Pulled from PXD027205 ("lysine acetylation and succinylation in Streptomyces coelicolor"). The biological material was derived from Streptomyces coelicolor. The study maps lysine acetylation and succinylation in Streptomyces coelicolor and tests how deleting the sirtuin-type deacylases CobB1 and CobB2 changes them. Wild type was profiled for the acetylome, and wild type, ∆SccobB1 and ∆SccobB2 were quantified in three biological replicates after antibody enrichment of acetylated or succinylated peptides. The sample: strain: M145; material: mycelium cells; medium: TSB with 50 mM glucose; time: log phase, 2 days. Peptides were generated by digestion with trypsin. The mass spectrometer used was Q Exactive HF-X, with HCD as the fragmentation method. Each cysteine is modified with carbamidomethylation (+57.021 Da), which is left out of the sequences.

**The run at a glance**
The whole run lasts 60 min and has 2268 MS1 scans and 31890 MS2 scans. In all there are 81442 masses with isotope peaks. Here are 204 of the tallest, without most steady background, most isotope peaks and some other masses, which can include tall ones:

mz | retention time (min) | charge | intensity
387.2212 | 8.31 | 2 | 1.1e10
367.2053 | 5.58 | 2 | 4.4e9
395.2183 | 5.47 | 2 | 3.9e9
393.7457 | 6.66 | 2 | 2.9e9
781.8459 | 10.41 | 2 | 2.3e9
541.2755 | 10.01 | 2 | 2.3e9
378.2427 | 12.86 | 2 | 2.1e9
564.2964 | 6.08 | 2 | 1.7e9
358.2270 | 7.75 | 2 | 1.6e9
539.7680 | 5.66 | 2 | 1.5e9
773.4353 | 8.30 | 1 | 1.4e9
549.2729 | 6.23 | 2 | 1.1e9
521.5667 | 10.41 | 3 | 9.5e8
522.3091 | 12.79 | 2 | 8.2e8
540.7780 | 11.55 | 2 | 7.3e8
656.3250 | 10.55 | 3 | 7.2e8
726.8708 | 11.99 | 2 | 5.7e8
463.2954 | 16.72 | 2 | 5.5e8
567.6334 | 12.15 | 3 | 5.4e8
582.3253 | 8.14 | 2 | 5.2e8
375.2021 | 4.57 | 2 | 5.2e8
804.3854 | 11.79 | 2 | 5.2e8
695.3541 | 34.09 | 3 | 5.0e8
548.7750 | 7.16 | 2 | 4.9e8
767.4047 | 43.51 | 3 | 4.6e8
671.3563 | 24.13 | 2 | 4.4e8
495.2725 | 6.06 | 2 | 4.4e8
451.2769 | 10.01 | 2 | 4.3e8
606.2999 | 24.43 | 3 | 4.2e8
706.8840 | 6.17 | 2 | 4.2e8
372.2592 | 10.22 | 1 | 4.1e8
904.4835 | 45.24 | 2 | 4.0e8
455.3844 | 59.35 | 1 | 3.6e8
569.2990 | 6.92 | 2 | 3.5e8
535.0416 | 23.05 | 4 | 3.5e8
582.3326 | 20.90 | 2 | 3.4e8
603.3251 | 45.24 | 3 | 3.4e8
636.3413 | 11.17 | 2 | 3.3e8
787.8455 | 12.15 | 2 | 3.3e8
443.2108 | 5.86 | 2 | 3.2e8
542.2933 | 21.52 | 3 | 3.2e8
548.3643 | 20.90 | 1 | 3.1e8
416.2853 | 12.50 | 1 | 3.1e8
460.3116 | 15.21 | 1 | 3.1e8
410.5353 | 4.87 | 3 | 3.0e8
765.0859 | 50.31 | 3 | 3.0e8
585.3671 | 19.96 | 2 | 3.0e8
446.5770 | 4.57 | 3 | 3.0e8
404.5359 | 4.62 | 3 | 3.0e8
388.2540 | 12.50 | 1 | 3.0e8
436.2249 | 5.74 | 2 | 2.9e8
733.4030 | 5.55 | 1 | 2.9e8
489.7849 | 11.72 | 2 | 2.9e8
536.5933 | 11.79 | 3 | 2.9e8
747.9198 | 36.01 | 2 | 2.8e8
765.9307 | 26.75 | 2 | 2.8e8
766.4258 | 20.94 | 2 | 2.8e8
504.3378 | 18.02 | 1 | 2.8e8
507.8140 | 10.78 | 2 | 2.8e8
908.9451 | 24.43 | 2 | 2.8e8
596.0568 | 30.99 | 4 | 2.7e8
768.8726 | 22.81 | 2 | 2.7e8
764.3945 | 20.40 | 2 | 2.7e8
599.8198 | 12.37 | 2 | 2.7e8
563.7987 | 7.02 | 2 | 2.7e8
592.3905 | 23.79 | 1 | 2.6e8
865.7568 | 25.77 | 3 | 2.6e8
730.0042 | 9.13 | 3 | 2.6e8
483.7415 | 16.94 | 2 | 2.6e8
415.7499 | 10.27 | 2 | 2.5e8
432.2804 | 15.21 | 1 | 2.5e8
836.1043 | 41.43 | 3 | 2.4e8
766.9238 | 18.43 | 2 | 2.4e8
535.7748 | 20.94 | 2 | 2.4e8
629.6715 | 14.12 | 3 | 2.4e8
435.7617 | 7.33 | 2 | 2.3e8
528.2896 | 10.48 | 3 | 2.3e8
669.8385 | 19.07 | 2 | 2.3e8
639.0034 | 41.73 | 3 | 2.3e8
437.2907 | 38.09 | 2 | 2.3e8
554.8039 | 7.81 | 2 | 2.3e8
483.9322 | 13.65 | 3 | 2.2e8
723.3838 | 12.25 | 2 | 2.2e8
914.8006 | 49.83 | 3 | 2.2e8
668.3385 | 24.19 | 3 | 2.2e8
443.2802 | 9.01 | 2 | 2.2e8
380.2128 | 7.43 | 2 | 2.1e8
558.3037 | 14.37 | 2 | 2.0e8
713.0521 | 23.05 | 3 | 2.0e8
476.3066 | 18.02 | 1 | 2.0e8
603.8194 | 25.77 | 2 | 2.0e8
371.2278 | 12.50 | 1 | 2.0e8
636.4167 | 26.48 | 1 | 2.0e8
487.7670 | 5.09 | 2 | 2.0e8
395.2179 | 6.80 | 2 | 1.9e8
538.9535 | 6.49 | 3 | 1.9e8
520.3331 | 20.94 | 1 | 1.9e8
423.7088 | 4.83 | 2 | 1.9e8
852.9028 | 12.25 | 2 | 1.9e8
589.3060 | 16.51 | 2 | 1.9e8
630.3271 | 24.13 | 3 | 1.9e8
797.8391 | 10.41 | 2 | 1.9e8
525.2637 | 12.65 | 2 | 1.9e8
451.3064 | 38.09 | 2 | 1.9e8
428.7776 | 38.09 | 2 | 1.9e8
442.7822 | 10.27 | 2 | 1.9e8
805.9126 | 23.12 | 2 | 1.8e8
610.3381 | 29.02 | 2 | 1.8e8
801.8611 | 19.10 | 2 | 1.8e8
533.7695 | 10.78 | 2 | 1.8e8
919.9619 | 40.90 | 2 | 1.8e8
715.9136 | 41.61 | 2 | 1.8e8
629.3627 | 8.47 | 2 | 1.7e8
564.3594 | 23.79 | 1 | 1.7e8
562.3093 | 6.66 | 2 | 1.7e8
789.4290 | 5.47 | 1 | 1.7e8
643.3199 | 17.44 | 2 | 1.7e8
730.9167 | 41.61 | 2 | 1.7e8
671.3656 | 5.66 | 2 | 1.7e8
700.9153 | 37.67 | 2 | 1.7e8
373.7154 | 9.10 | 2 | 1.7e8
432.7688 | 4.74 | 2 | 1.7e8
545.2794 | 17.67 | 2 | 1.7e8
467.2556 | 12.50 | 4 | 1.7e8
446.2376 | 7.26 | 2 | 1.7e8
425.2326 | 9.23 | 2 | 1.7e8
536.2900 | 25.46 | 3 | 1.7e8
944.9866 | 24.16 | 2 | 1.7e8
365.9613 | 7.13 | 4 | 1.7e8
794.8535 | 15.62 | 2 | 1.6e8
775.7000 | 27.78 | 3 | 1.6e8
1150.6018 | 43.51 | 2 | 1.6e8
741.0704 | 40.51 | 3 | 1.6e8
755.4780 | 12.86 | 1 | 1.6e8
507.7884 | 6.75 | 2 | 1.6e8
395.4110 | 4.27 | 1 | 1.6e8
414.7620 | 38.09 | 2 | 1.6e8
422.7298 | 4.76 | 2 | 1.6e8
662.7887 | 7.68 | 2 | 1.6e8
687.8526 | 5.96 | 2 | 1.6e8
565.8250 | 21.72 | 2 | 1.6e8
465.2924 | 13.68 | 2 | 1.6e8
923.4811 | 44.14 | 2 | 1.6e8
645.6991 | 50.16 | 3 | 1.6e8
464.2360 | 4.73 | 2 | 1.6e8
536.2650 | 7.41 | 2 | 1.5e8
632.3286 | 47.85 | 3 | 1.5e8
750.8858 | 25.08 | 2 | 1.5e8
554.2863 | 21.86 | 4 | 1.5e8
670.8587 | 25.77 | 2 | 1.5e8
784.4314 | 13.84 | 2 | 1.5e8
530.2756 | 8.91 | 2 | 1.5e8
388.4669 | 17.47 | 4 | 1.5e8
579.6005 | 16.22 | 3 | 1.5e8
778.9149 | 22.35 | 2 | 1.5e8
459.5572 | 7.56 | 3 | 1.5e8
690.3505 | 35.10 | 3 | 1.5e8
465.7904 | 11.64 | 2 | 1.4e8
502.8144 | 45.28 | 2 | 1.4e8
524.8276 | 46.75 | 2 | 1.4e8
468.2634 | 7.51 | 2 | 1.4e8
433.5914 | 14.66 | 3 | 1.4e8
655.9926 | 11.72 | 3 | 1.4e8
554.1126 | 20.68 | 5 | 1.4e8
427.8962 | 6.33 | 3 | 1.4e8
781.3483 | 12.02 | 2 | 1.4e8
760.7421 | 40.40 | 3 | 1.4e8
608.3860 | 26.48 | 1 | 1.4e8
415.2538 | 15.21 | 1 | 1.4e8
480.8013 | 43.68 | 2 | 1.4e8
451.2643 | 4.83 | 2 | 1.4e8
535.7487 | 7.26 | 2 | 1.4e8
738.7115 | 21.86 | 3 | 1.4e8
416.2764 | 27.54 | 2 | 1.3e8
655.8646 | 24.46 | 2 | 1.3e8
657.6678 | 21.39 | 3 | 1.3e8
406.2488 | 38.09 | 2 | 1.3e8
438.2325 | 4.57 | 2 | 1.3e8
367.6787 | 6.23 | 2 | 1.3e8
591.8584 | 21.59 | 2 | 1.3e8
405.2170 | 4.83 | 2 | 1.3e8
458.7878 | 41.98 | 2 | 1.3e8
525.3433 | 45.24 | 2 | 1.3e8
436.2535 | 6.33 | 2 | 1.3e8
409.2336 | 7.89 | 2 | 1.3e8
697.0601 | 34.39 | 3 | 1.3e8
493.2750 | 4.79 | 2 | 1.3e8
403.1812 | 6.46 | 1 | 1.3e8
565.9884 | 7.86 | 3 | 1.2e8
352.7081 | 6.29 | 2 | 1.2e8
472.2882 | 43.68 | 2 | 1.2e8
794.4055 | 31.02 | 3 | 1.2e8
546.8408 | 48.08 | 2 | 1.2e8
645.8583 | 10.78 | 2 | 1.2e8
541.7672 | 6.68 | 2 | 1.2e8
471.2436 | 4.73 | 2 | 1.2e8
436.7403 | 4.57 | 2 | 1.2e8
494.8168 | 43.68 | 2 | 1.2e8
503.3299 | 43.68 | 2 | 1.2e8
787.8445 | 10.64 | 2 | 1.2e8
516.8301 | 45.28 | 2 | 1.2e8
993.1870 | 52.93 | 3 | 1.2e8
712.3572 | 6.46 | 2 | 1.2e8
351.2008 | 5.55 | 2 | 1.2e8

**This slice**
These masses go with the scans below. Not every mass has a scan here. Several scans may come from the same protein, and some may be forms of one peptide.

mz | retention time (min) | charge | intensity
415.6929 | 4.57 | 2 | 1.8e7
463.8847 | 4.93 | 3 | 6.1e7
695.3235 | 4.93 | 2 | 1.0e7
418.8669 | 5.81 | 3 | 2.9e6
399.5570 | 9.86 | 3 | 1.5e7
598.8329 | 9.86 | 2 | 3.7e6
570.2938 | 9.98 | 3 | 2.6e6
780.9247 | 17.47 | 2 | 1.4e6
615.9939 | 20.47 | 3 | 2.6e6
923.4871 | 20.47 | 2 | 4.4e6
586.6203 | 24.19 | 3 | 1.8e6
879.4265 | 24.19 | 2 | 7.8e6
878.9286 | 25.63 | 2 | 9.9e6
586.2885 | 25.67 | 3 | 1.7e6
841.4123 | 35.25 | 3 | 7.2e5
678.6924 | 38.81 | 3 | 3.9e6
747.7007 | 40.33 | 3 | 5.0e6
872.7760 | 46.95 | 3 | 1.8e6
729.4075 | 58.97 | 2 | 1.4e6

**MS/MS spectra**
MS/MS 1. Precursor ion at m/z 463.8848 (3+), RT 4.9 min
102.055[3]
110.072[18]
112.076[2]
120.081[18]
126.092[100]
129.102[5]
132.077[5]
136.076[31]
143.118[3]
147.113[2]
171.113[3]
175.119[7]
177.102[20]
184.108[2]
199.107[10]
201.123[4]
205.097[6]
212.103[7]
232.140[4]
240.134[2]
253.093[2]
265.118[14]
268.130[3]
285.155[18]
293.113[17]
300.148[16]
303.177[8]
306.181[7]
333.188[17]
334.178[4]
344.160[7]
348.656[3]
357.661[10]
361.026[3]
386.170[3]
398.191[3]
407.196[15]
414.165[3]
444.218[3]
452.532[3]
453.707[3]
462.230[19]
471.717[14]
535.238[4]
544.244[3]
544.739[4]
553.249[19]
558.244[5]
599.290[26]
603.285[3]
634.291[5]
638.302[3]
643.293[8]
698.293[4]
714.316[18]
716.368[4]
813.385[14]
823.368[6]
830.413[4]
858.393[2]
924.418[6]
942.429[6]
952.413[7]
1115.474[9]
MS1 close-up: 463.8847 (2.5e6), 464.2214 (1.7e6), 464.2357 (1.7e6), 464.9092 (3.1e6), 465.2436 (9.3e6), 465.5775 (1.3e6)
Marked peaks: 126.09 [imm(K(ac)-NH3)], 136.08 [imm(Y)], 599.29 [y5], 553.25 [y9++], 462.23 [y4], 714.32 [y6], 285.16 [b2], 110.07 [imm(H)], 333.19 [y3], 293.11 [internal-YE], 300.15 [y5++], 407.20 [y7++], 813.39 [y7], 265.12 [internal-YE-CO], 471.72 [y8++], 357.66 [y6++], 175.12 [y1], 306.18 [internal-K(+42.01)Y-CO], 942.43 [y8], 924.42 [y8-H2O], 544.74 [y9-NH3++], 334.18 [internal-K(+42.01)Y], 232.14 [y2], 398.19 [y7-H2O++], 268.13 [b2-NH3], 143.12 [imm(K(ac))], 102.06 [imm(E)], 444.22 [y4-H2O], 638.30 [y10++], 348.66 [y6-H2O++], 544.24 [y9-H2O++], 253.09 [internal-DH]
Candidates: {"NK(+42.01)YEVDHETGR": "99%"}
Protein: Inorganic pyrophosphatase (ppa, Q9X8I9)

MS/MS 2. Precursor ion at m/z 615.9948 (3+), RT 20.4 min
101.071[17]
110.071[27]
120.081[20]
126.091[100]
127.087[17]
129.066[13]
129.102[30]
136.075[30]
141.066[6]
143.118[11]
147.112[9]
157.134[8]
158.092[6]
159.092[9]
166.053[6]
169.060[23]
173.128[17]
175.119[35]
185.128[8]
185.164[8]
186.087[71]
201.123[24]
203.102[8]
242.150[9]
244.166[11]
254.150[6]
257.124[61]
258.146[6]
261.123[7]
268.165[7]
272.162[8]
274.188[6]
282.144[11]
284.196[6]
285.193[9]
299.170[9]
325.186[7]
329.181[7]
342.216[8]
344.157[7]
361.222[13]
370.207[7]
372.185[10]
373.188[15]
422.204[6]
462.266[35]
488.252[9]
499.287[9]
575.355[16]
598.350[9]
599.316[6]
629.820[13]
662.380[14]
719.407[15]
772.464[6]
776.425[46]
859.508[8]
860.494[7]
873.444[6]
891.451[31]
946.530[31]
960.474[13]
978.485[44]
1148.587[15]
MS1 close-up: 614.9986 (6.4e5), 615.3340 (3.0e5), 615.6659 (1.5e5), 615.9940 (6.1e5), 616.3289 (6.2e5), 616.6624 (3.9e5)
Marked peaks: 126.09 [imm(K(ac)-NH3)], 186.09 [b2], 257.12 [b3], 776.43 [y8], 978.49 [y10], 175.12 [y1], 462.27 [y4], 891.45 [y9], 201.12 [internal-IS], 169.06 [b2-NH3], 173.13 [internal-IS-CO], 101.07 [imm(Q)], 575.36 [y5], 719.41 [y7], 1148.59 [y11], 662.38 [y6], 629.82 [y12-H2O++], 361.22 [y3], 960.47 [y10-H2O], 143.12 [imm(K(ac))], 499.29 [internal-SLQK(+42.01)], 299.17 [internal-QK(+42.01)], 242.15 [internal-LQ], 185.13 [internal-AI], 272.16 [internal-AIS], 157.13 [internal-AI-CO], 342.22 [a4], 329.18 [internal-SLQ], 370.21 [b4], 258.15 [internal-K(+42.01)S], 254.15 [internal-AIS-H2O], 274.19 [y2], 873.44 [y9-H2O], 158.09 [a2]
Candidates: {"GQAISLQK(+42.01)SDGGSLTSVR": "99%"}
Protein: Export associated protein (SCO1965, Q9Z501)

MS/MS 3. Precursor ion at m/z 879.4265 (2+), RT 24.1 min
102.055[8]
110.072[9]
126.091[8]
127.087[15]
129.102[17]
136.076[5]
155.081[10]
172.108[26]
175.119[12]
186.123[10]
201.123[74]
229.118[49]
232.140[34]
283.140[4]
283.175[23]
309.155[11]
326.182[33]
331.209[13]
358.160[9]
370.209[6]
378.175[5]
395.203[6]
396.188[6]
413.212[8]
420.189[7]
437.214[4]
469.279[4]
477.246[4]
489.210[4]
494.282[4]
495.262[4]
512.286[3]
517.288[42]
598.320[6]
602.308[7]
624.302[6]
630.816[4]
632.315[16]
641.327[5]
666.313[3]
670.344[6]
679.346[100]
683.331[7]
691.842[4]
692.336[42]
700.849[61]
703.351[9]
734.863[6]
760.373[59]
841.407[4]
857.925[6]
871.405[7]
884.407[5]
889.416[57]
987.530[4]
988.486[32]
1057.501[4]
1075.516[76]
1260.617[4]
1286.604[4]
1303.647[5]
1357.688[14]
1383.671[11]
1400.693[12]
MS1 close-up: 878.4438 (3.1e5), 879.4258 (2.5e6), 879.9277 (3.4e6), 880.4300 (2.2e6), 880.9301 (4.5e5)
Marked peaks: no ion series assigned
Candidates: none found

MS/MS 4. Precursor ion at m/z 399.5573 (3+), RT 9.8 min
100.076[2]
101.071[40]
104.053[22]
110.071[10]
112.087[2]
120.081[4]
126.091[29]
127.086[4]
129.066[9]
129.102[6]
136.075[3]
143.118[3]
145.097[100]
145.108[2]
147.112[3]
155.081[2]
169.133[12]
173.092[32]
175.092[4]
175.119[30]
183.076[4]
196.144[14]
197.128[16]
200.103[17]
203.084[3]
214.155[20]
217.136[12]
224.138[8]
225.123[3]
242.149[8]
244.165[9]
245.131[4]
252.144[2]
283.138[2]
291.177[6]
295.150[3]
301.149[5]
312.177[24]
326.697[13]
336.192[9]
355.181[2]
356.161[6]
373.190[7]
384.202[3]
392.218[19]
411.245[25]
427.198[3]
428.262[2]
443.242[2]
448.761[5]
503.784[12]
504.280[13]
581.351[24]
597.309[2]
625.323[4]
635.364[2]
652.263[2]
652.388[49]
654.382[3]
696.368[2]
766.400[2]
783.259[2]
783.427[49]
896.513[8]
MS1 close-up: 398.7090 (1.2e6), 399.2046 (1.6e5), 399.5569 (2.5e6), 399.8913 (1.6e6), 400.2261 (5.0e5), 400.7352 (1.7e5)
Marked peaks: 145.10 [a2], 783.43 [y6], 652.39 [y5], 101.07 [imm(Q)], 173.09 [b2], 175.12 [y1], 126.09 [imm(K(ac)-NH3)], 411.25 [y3], 312.18 [y2], 581.35 [y4], 104.05 [imm(M)], 214.16 [internal-QI-CO], 392.22 [y6++], 200.10 [internal-AQ], 326.70 [y5++], 504.28 [y8-NH3++], 217.14 [internal-IM-CO], 110.07 [imm(H)], 896.51 [y7], 242.15 [internal-QI], 373.19 [internal-QIM], 291.18 [y4++], 301.15 [b3], 448.76 [y7++], 245.13 [internal-IM], 143.12 [imm(K(ac))], 295.15 [y2-NH3], 203.08 [internal-MA], 443.24 [b8++], 112.09 [imm(R-NH3)], 155.08 [b2-H2O], 283.14 [b3-H2O], 766.40 [y6-NH3], 635.36 [y5-NH3]
Candidates: {"TAQIMAK(+42.01)VHR": "99%"}
Protein: Export associated protein (SCO1965, Q9Z501)

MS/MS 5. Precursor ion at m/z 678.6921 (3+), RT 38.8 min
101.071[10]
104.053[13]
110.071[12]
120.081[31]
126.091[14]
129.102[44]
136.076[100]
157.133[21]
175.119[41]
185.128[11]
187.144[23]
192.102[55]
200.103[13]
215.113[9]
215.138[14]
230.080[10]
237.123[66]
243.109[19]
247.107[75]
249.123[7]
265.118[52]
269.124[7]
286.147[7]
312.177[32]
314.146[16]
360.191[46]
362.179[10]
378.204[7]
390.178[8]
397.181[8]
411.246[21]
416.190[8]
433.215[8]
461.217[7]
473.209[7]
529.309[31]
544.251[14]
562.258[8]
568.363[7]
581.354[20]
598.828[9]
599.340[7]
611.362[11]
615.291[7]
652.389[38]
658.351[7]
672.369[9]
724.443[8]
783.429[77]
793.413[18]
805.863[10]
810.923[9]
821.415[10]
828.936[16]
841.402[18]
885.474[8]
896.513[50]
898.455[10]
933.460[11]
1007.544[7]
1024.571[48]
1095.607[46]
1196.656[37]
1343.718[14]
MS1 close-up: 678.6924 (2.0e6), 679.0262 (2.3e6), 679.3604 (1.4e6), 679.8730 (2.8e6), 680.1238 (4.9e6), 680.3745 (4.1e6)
Relative to scan 4, the neutral mass is about 837.40 Da heavier. The peaks in common include that scan's y1, y2, y3, y4, y5, y6 and y7.
Marked peaks: 136.08 [imm(Y)], 783.43 [y6], 247.11 [b2-H2O], 237.12 [a2], 265.12 [b2], 896.51 [y7], 1024.57 [y8], 1095.61 [y9], 360.19 [b3-H2O], 175.12 [y1], 652.39 [y5], 1196.66 [y10], 312.18 [y2], 120.08 [imm(F)], 187.14 [internal-TL-CO], 411.25 [y3], 157.13 [internal-LA-CO], 581.35 [y4], 243.11 [internal-AGGG], 793.41 [y15++], 828.94 [y16++], 215.14 [internal-TL], 126.09 [imm(K(ac)-NH3)], 1343.72 [y11], 104.05 [imm(M)], 200.10 [internal-AQ], 110.07 [imm(H)], 185.13 [internal-LA], 101.07 [imm(Q)], 672.37 [y11++], 598.83 [y10++], 885.47 [y17++], 1007.54 [y8-NH3], 249.12 [internal-FT], 378.20 [b3]
Candidates: {"YTLAGGGAFTAQIMAK(+42.01)VHR": "99%"}
Protein: Export associated protein (SCO1965, Q9Z501)

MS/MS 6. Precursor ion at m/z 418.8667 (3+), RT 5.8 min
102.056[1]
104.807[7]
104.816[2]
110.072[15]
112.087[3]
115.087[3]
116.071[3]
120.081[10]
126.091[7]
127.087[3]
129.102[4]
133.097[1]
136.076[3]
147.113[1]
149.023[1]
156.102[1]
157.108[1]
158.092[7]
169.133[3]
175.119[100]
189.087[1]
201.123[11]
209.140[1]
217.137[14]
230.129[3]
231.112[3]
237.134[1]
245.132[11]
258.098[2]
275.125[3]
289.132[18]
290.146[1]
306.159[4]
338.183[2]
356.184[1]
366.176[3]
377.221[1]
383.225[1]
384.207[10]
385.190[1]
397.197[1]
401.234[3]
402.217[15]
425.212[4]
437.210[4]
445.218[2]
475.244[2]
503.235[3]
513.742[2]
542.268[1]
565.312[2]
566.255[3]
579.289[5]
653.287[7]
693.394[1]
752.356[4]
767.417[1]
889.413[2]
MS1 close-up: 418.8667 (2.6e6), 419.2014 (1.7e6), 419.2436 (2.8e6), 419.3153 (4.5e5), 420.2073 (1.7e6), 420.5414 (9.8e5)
Marked peaks: 175.12 [y1], 110.07 [imm(H)], 201.12 [a2], 120.08 [imm(F)], 653.29 [y5], 158.09 [y1-NH3], 752.36 [y6], 437.21 [y3], 366.18 [b3], 275.13 [internal-HH], 112.09 [imm(R-NH3)], 566.26 [y4], 503.24 [b4], 513.74 [y8++], 889.41 [y7], 338.18 [a3], 209.14 [internal-HV-CO], 157.11 [y1-H2O], 290.15 [y2], 237.13 [internal-HV], 102.06 [imm(E)]
Candidates: {"DIHHVSEFDR": "99%"}
Protein: Inorganic pyrophosphatase (ppa, Q9X8I9)

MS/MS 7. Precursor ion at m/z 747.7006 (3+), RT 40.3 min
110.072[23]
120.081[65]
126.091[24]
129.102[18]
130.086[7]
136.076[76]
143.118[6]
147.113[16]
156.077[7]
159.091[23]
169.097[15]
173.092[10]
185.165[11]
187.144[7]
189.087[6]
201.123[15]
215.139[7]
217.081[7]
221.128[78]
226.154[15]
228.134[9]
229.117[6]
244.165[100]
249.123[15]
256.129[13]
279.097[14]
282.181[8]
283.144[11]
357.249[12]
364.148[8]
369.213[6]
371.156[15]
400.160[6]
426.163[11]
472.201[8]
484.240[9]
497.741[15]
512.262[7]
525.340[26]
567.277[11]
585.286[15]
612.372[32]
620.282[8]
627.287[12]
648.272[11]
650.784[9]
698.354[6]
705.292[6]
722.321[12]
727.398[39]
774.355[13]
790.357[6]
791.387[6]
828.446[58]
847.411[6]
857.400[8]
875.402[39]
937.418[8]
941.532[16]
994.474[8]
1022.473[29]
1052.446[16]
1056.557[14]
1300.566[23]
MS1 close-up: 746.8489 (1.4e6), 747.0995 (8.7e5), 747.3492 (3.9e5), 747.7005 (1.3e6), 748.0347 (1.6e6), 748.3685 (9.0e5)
Marked peaks: 244.17 [y2], 221.13 [a2], 136.08 [imm(Y)], 120.08 [imm(F)], 828.45 [y8], 727.40 [y7], 875.40 [b7], 612.37 [y6], 1022.47 [b8], 525.34 [y5], 126.09 [imm(K(ac)-NH3)], 1300.57 [b10], 110.07 [imm(H)], 129.10 [y1-H2O], 147.11 [y1], 941.53 [y9], 201.12 [internal-DL-CO], 226.15 [y2-H2O], 169.10 [internal-PA], 371.16 [internal-DSPA], 249.12 [b2], 279.10 [internal-YD], 1056.56 [y10], 256.13 [internal-SPA], 357.25 [y3], 648.27 [b5], 426.16 [internal-FYD], 228.13 [internal-GK(+42.01)], 650.78 [b10++], 994.47 [a8], 857.40 [b7-H2O], 364.15 [b3], 620.28 [a5], 282.18 [internal-PAL], 217.08 [internal-TD], 512.26 [internal-FHGK(+42.01)], 130.09 [y1-NH3], 215.14 [internal-LT], 187.14 [internal-LT-CO], 369.21 [internal-SPAL], 229.12 [internal-DL], 705.29 [b6], 189.09 [internal-TD-CO], 400.16 [internal-DFH], 847.41 [a7], 143.12 [imm(K(ac))]
Candidates: {"TFDFHGK(+42.01)FYDLTDSPALPK": "99%"}
Protein: Luciferase-like domain-containing protein (SCO5971, Q93JF6)

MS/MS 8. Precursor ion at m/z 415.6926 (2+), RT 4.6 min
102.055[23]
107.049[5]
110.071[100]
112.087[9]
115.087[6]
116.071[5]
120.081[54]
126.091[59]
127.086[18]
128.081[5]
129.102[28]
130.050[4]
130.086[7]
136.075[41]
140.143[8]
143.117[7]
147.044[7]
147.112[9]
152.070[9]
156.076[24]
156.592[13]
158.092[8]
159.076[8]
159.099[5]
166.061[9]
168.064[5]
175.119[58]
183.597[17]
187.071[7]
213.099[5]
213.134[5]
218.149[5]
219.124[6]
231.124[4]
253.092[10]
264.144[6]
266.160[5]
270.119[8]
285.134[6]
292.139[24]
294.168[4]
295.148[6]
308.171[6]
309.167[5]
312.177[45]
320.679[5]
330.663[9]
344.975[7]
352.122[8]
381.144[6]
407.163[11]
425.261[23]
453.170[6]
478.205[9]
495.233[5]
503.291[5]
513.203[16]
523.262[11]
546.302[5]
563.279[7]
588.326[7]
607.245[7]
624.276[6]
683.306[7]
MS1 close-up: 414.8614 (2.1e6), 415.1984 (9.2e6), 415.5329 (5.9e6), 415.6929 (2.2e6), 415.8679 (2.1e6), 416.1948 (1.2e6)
Marked peaks: 110.07 [imm(H)], 126.09 [imm(K(ac)-NH3)], 120.08 [imm(F)], 156.08 [y1], 513.20 [y5], 270.12 [y3], 683.31 [y6], 143.12 [imm(K(ac))], 213.10 [y2]
Candidates: {"FK(+42.01)DQGGH": "80%"}
Protein: Inorganic pyrophosphatase (ppa, Q9X8I9), if the peptide is right

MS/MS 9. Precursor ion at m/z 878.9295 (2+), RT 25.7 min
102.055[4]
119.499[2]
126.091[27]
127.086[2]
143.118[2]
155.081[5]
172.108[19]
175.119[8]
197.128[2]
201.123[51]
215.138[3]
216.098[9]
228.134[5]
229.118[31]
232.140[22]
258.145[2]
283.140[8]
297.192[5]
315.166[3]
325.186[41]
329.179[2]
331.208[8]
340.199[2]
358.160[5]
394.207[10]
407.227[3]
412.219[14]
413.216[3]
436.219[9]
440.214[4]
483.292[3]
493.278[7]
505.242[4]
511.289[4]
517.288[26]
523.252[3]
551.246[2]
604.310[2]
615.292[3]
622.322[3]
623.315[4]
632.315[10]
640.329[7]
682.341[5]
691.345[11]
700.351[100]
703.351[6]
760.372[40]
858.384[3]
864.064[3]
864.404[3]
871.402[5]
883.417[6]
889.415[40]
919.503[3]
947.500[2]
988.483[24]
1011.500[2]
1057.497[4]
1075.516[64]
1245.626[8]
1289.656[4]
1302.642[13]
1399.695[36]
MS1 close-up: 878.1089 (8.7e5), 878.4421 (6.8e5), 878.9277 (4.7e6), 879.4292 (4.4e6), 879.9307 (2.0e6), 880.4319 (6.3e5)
Marked peaks: 700.35 [y13++], 1075.52 [y10], 201.12 [a2], 325.19 [internal-PGK(+42.01)], 889.42 [y8], 760.37 [y7], 1399.70 [y13], 229.12 [b2], 126.09 [imm(K(ac)-NH3)], 517.29 [y4], 988.48 [y9], 232.14 [y2], 412.22 [internal-PGK(+42.01)S], 1302.64 [y12], 691.35 [y13-H2O++], 632.32 [y5], 331.21 [y3], 175.12 [y1], 1245.63 [y11], 640.33 [internal-PGK(+42.01)SVE], 703.35 [y6], 871.40 [y8-H2O], 682.34 [b6], 155.08 [internal-PG], 358.16 [b3], 228.13 [internal-GK(+42.01)], 511.29 [internal-PGK(+42.01)SV], 102.06 [imm(E)], 623.32 [y11++], 1057.50 [y10-H2O], 315.17 [internal-GK(+42.01)S], 615.29 [y5-NH3], 127.09 [internal-PG-CO], 258.15 [internal-K(+42.01)S], 143.12 [imm(K(ac))]
Candidates: {"DLEPGK(+42.01)SVEGADWVGR": "99%"}
Protein: Inorganic pyrophosphatase (ppa, Q9X8I9)

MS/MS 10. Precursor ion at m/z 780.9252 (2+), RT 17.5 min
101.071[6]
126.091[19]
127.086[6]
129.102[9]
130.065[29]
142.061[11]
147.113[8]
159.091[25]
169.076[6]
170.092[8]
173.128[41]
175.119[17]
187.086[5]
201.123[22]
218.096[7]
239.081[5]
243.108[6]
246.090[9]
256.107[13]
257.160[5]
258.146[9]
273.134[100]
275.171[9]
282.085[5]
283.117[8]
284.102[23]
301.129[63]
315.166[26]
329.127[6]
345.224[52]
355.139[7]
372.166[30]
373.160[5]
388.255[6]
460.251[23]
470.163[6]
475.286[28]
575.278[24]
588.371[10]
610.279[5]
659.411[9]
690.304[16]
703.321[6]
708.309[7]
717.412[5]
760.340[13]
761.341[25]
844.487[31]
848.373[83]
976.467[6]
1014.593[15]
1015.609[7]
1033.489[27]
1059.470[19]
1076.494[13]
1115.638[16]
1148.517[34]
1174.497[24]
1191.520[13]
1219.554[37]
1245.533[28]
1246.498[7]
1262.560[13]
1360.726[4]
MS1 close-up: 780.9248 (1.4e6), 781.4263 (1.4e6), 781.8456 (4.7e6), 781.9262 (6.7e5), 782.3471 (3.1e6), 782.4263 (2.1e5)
Marked peaks: 173.13 [a2], 844.49 [y8], 475.29 [y4], 315.17 [b3], 201.12 [b2], 126.09 [imm(K(ac)-NH3)], 1115.64 [y10], 1014.59 [y9], 588.37 [y5], 258.15 [y2-NH3], 659.41 [y6], 275.17 [y2], 129.10 [y1-H2O], 147.11 [y1], 101.07 [imm(Q)], 388.26 [y3], 257.16 [y2-H2O], 1360.73 [y12]
Candidates: {"TVNMTK(+42.01)GQAISLQK": "99%"}
Protein: Export associated protein (SCO1965, Q9Z501)

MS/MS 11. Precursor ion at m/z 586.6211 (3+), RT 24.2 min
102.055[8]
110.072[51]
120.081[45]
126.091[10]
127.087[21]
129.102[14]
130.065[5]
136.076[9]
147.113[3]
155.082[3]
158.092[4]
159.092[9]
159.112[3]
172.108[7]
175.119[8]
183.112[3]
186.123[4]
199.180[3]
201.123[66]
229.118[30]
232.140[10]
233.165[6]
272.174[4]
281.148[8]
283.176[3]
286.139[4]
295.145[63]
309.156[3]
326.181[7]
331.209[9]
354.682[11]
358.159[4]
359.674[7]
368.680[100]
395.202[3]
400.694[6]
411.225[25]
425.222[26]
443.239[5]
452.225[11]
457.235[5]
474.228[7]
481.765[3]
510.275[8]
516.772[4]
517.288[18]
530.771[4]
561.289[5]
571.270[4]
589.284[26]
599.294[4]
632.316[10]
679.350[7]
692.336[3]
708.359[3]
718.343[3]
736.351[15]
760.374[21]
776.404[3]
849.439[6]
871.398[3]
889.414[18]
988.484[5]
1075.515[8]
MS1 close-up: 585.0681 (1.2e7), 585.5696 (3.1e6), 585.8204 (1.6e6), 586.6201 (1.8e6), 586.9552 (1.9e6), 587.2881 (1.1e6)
Marked peaks: 201.12 [a2], 229.12 [b2], 760.37 [y7], 517.29 [y4], 889.41 [y8], 632.32 [y5], 126.09 [imm(K(ac)-NH3)], 232.14 [y2], 331.21 [y3], 159.09 [imm(W)], 102.06 [imm(E)], 175.12 [y1], 1075.52 [y10], 988.48 [y9], 358.16 [b3], 158.09 [y1-NH3], 286.14 [internal-VEG], 871.40 [y8-H2O]
Candidates: {"DLEPGK(+42.01)SVEGADWVGR with an M+1 precursor": "99%"}
Protein: Inorganic pyrophosphatase (ppa, Q9X8I9)

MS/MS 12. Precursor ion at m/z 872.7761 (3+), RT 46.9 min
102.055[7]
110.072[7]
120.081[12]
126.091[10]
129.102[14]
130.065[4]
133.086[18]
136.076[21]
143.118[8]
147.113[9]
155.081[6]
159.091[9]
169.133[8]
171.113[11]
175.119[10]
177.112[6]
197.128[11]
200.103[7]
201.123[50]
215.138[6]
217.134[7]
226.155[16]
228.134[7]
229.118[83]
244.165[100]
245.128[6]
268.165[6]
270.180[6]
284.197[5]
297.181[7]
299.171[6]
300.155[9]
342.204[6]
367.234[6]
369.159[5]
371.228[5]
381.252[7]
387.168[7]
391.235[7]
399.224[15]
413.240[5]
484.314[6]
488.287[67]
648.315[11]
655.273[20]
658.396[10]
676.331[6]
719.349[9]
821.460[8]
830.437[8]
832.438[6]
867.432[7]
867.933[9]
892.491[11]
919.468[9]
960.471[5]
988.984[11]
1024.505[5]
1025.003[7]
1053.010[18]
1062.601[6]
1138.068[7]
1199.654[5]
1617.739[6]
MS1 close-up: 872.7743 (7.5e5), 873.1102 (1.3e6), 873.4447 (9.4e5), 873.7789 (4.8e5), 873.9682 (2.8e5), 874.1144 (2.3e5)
Marked peaks: 244.17 [y2], 229.12 [b2], 488.29 [y4], 201.12 [a2], 136.08 [imm(Y)], 1053.01 [y18++], 226.16 [y2-H2O], 399.22 [b4], 129.10 [y1-H2O], 120.08 [imm(F)], 988.98 [y16++], 892.49 [y8], 171.11 [internal-LG], 126.09 [imm(K(ac)-NH3)], 658.40 [y6], 159.09 [imm(W)], 867.93 [y14++ iso1], 147.11 [y1], 300.16 [internal-ELG], 143.12 [imm(K(ac))], 821.46 [y7], 867.43 [y14++], 391.24 [y3], 217.13 [internal-PF-CO], 102.06 [imm(E)], 1138.07 [y20++], 1025.00 [y17++ iso1], 228.13 [internal-GLG], 110.07 [imm(H)], 268.17 [internal-GIP], 245.13 [internal-PF], 1062.60 [y9], 299.17 [internal-GLGA], 342.20 [b3], 284.20 [internal-LGL], 1199.65 [y10], 371.23 [a4], 413.24 [internal-ELGL], 960.47 [y15++], 1024.51 [y17++]
Candidates: {"VELGLGAGWFEEEHK(+42.01)AYGIPFPK": "99%"}
Protein: Luciferase-like domain-containing protein (SCO5971, Q93JF6)

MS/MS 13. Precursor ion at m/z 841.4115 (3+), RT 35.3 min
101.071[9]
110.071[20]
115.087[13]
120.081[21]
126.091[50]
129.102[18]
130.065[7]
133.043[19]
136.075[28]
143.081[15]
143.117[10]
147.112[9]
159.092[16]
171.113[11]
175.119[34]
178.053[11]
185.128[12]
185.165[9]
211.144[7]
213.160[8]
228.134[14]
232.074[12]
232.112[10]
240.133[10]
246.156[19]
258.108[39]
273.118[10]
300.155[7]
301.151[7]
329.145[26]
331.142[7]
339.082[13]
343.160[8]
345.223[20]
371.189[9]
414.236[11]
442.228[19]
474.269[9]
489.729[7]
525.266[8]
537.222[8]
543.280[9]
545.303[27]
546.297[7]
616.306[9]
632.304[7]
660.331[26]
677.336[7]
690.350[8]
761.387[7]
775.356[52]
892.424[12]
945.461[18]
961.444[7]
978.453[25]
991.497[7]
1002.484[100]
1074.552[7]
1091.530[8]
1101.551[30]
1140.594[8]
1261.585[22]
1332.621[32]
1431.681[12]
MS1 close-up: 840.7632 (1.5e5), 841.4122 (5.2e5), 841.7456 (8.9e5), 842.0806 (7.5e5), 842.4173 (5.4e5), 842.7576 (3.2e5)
Marked peaks: 1002.48 [y9], 775.36 [y7], 126.09 [imm(K(ac)-NH3)], 258.11 [b3], 175.12 [y1], 1332.62 [y12], 1101.55 [y10], 136.08 [imm(Y)], 545.30 [y5], 660.33 [y6], 329.15 [b4], 978.45 [b10], 1261.59 [y11], 345.22 [y3], 133.04 [imm(C(cam))], 246.16 [y2], 442.23 [b5], 945.46 [y8], 143.08 [b2], 228.13 [internal-GK(+42.01)], 115.09 [a2], 232.07 [internal-AC], 185.13 [internal-AL], 1431.68 [y13], 171.11 [internal-VA], 414.24 [a5], 273.12 [internal-SNA], 143.12 [imm(K(ac))], 185.17 [internal-LV-CO], 474.27 [y4], 543.28 [b6], 371.19 [internal-ADAL], 1091.53 [b11], 525.27 [b6-H2O], 213.16 [internal-LV], 343.16 [internal-GK(+42.01)D], 331.14 [internal-VAC], 301.15 [a4], 300.16 [internal-DAL]
Candidates: {"AADALTYSNALVACVGK(+42.01)DDAEVAR": "99%"}
Protein: Luciferase-like domain-containing protein (SCO5971, Q93JF6)

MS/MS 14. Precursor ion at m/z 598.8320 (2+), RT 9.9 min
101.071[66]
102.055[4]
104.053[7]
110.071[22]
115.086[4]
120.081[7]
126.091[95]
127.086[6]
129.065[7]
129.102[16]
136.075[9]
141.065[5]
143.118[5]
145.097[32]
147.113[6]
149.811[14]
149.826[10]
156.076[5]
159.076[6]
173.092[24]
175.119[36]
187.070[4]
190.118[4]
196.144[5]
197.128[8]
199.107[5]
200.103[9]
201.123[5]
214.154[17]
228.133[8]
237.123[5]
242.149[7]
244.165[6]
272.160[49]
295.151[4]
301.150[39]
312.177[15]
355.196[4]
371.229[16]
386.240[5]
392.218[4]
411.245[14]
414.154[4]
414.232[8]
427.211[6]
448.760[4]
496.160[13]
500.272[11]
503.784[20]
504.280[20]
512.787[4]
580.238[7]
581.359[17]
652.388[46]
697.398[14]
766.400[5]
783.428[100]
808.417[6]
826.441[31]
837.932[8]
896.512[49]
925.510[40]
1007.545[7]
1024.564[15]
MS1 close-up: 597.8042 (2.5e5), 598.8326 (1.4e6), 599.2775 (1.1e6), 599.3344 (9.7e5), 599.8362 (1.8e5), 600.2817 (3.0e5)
The same neutral mass as scan 4, at another charge and at about the same time. Recurring here: that scan's y1, y2, y3, y5, y6, y6++, y7 and y7++.
Marked peaks: 783.43 [y6], 126.09 [imm(K(ac)-NH3)], 101.07 [imm(Q)], 896.51 [y7], 652.39 [y5], 301.15 [b3], 175.12 [y1], 145.10 [a2], 173.09 [b2], 110.07 [imm(H)], 504.28 [y8-NH3++], 214.15 [internal-QI-CO], 312.18 [y2], 1024.56 [y8], 411.25 [y3], 200.10 [internal-AQ], 414.23 [b4], 242.15 [internal-QI], 104.05 [imm(M)], 1007.55 [y8-NH3], 766.40 [y6-NH3], 386.24 [a4], 143.12 [imm(K(ac))], 392.22 [y6++], 448.76 [y7++], 295.15 [y2-NH3], 512.79 [y8++]
Candidates: {"TAQIMAK(+42.01)VHR": "99%"}
Protein: Export associated protein (SCO1965, Q9Z501)

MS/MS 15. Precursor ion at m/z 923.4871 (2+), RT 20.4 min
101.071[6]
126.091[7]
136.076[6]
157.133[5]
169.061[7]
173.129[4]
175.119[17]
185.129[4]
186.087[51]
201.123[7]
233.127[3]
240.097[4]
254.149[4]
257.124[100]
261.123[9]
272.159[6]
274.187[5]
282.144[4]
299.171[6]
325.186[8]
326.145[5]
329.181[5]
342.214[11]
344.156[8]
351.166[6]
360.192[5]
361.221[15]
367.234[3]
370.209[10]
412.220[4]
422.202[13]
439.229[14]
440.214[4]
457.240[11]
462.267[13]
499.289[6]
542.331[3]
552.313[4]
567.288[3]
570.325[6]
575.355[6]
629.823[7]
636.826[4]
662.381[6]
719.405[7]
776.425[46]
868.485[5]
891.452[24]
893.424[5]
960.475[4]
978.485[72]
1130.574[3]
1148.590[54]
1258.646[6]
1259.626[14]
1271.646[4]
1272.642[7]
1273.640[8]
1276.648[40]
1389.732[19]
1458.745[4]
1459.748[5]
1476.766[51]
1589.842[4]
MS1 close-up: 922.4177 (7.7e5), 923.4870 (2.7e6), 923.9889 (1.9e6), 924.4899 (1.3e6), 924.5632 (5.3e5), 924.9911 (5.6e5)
Same neutral mass as scan 2, at another charge and at about the same time. Shared peaks include that scan's y4, y5, y6, y7, y8, y9, y10 and y11.
Marked peaks: 257.12 [b3], 978.49 [y10], 1148.59 [y11], 186.09 [b2], 1476.77 [y14], 776.43 [y8], 1276.65 [y12], 891.45 [y9], 1389.73 [y13], 175.12 [y1], 361.22 [y3], 439.23 [b5-H2O], 1259.63 [y12-NH3], 462.27 [y4], 342.21 [a4], 457.24 [b5], 370.21 [b4], 719.41 [y7], 201.12 [internal-IS], 126.09 [imm(K(ac)-NH3)], 629.82 [y12-H2O++], 169.06 [b2-NH3], 1258.65 [y12-H2O], 570.33 [b6], 299.17 [internal-QK(+42.01)], 272.16 [internal-AIS], 662.38 [y6], 575.36 [y5], 499.29 [internal-SLQK(+42.01)], 101.07 [imm(Q)], 157.13 [internal-AI-CO], 274.19 [y2], 1459.75 [y14-NH3], 329.18 [internal-SLQ], 868.49 [b8], 1589.84 [y15], 440.21 [b5-NH3], 254.15 [internal-AIS-H2O], 173.13 [internal-IS-CO], 185.13 [internal-AI], 552.31 [b6-H2O], 1458.75 [y14-H2O], 240.10 [b3-NH3], 960.48 [y10-H2O], 542.33 [a6], 1130.57 [y11-H2O]
Candidates: {"GQAISLQK(+42.01)SDGGSLTSVR": "99%"}
Protein: Export associated protein (SCO1965, Q9Z501)

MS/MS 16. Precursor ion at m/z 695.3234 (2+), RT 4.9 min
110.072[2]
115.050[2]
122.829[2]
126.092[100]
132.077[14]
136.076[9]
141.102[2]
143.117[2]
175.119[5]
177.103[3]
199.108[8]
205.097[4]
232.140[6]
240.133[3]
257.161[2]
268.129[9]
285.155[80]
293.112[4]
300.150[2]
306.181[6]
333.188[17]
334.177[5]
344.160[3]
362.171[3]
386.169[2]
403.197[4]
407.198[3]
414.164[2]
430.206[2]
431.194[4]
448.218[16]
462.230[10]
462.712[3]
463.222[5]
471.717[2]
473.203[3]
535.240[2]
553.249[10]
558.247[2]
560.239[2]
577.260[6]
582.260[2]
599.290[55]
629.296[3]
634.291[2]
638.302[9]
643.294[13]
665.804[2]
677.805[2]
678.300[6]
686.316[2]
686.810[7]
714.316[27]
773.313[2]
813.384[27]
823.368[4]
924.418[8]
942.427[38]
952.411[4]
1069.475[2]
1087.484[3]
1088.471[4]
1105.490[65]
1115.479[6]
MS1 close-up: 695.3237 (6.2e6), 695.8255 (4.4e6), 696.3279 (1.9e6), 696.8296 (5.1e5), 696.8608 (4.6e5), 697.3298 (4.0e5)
Same neutral mass as scan 1, in a different charge state and at about the same time. The peaks in common include scan 1's y5++, y6, y7, y7++, y8, y8++, y9++ and y10++.
Marked peaks: 126.09 [imm(K(ac)-NH3)], 285.16 [b2], 1105.49 [y9], 599.29 [y5], 942.43 [y8], 714.32 [y6], 813.38 [y7], 333.19 [y3], 448.22 [b3], 462.23 [y4], 553.25 [y9++], 638.30 [y10++], 268.13 [b2-NH3], 136.08 [imm(Y)], 924.42 [y8-H2O], 686.81 [p-NH3++], 577.26 [b4], 232.14 [y2], 306.18 [internal-K(+42.01)Y-CO], 175.12 [y1], 463.22 [internal-K(+42.01)YE], 334.18 [internal-K(+42.01)Y], 293.11 [internal-YE], 1088.47 [y9-NH3], 431.19 [b3-NH3], 1087.48 [y9-H2O], 462.71 [y8-H2O++], 407.20 [y7++], 629.30 [y10-H2O++], 110.07 [imm(H)], 471.72 [y8++], 582.26 [y5-NH3], 430.21 [b3-H2O], 143.12 [imm(K(ac))], 257.16 [a2], 300.15 [y5++], 560.24 [b4-NH3], 686.32 [p-H2O++]
Candidates: {"NK(+42.01)YEVDHETGR": "99%"}
Protein: Inorganic pyrophosphatase (ppa, Q9X8I9)

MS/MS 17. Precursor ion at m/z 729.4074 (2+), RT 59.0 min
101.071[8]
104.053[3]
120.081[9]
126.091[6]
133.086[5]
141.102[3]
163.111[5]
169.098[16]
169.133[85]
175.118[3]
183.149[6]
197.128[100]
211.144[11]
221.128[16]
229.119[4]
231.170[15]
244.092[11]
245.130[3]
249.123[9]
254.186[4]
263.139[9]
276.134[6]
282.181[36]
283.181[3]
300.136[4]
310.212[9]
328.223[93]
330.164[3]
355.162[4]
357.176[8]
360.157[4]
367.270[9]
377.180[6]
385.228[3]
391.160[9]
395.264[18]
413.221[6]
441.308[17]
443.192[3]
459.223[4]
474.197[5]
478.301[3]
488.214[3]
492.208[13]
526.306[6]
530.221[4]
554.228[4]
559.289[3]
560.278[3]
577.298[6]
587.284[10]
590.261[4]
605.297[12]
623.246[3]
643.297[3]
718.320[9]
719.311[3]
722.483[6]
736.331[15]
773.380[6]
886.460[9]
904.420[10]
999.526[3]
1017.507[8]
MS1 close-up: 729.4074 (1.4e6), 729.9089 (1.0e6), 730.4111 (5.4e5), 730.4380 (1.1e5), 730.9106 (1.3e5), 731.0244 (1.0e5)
Marked peaks: 328.22 [y3], 282.18 [internal-PAI], 395.26 [internal-PAIL], 441.31 [y4], 221.13 [a2], 736.33 [b6], 231.17 [y2], 492.21 [b4], 605.30 [b5], 587.28 [b5-H2O], 904.42 [b8], 391.16 [internal-FQD], 249.12 [b2], 120.08 [imm(F)], 310.21 [y3-H2O], 718.32 [b6-H2O], 1017.51 [b9], 101.07 [imm(Q)], 357.18 [internal-QDL], 377.18 [b3], 413.22 [internal-LMPA], 722.48 [y7], 577.30 [a5], 474.20 [b4-H2O], 360.16 [b3-NH3], 300.14 [internal-MPA], 488.21 [internal-QDLM], 104.05 [imm(M)], 719.31 [b6-NH3]
Candidates: {"TFQDLMPAILPVL": "99%"}
Protein: Export associated protein (SCO1965, Q9Z501)

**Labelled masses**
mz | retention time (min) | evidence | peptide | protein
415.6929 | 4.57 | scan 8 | FK(+42.01)DQGGH (uncertain) | ppa, if the peptide is right
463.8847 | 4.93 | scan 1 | NK(+42.01)YEVDHETGR | ppa
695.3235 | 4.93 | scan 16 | NK(+42.01)YEVDHETGR | ppa
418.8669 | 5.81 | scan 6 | DIHHVSEFDR | ppa
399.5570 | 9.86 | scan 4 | TAQIMAK(+42.01)VHR | Export associated protein (Q9Z501)
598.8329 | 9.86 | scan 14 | TAQIMAK(+42.01)VHR | Export associated protein (Q9Z501)
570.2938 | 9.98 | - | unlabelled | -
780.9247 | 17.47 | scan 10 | TVNMTK(+42.01)GQAISLQK | Export associated protein (Q9Z501)
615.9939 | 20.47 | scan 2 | GQAISLQK(+42.01)SDGGSLTSVR | Export associated protein (Q9Z501)
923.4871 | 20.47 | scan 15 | GQAISLQK(+42.01)SDGGSLTSVR | Export associated protein (Q9Z501)
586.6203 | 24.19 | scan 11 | DLEPGK(+42.01)SVEGADWVGR with an M+1 precursor | ppa
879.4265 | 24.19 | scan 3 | unlabelled | -
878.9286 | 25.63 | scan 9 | DLEPGK(+42.01)SVEGADWVGR | ppa
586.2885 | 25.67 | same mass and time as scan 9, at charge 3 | DLEPGK(+42.01)SVEGADWVGR | ppa
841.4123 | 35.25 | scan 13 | AADALTYSNALVACVGK(+42.01)DDAEVAR | Luciferase-like domain-containing protein (Q93JF6)
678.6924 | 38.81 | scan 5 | YTLAGGGAFTAQIMAK(+42.01)VHR | Export associated protein (Q9Z501)
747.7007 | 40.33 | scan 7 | TFDFHGK(+42.01)FYDLTDSPALPK | Luciferase-like domain-containing protein (Q93JF6)
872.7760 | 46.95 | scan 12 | VELGLGAGWFEEEHK(+42.01)AYGIPFPK | Luciferase-like domain-containing protein (Q93JF6)
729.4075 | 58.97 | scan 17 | TFQDLMPAILPVL | Export associated protein (Q9Z501)

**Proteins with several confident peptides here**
- Scans 1, 6, 9, 11 and 16: 3 peptides of Inorganic pyrophosphatase (ppa, Q9X8I9). These scans cover residues 15-25, 107-116 and 128-143 of its 163 residues. Scan 8 may belong here too.
- Scans 2, 4, 5, 10, 14, 15 and 17: 5 peptides of Export associated protein (SCO1965, Q9Z501). These scans cover residues 2-25, 144-162 and 180-192 of its 192 residues.
- Scans 7, 12 and 13: 3 peptides of Luciferase-like domain-containing protein (SCO5971, Q93JF6). These scans cover residues 100-122, 146-164 and 220-243 of its 307 residues.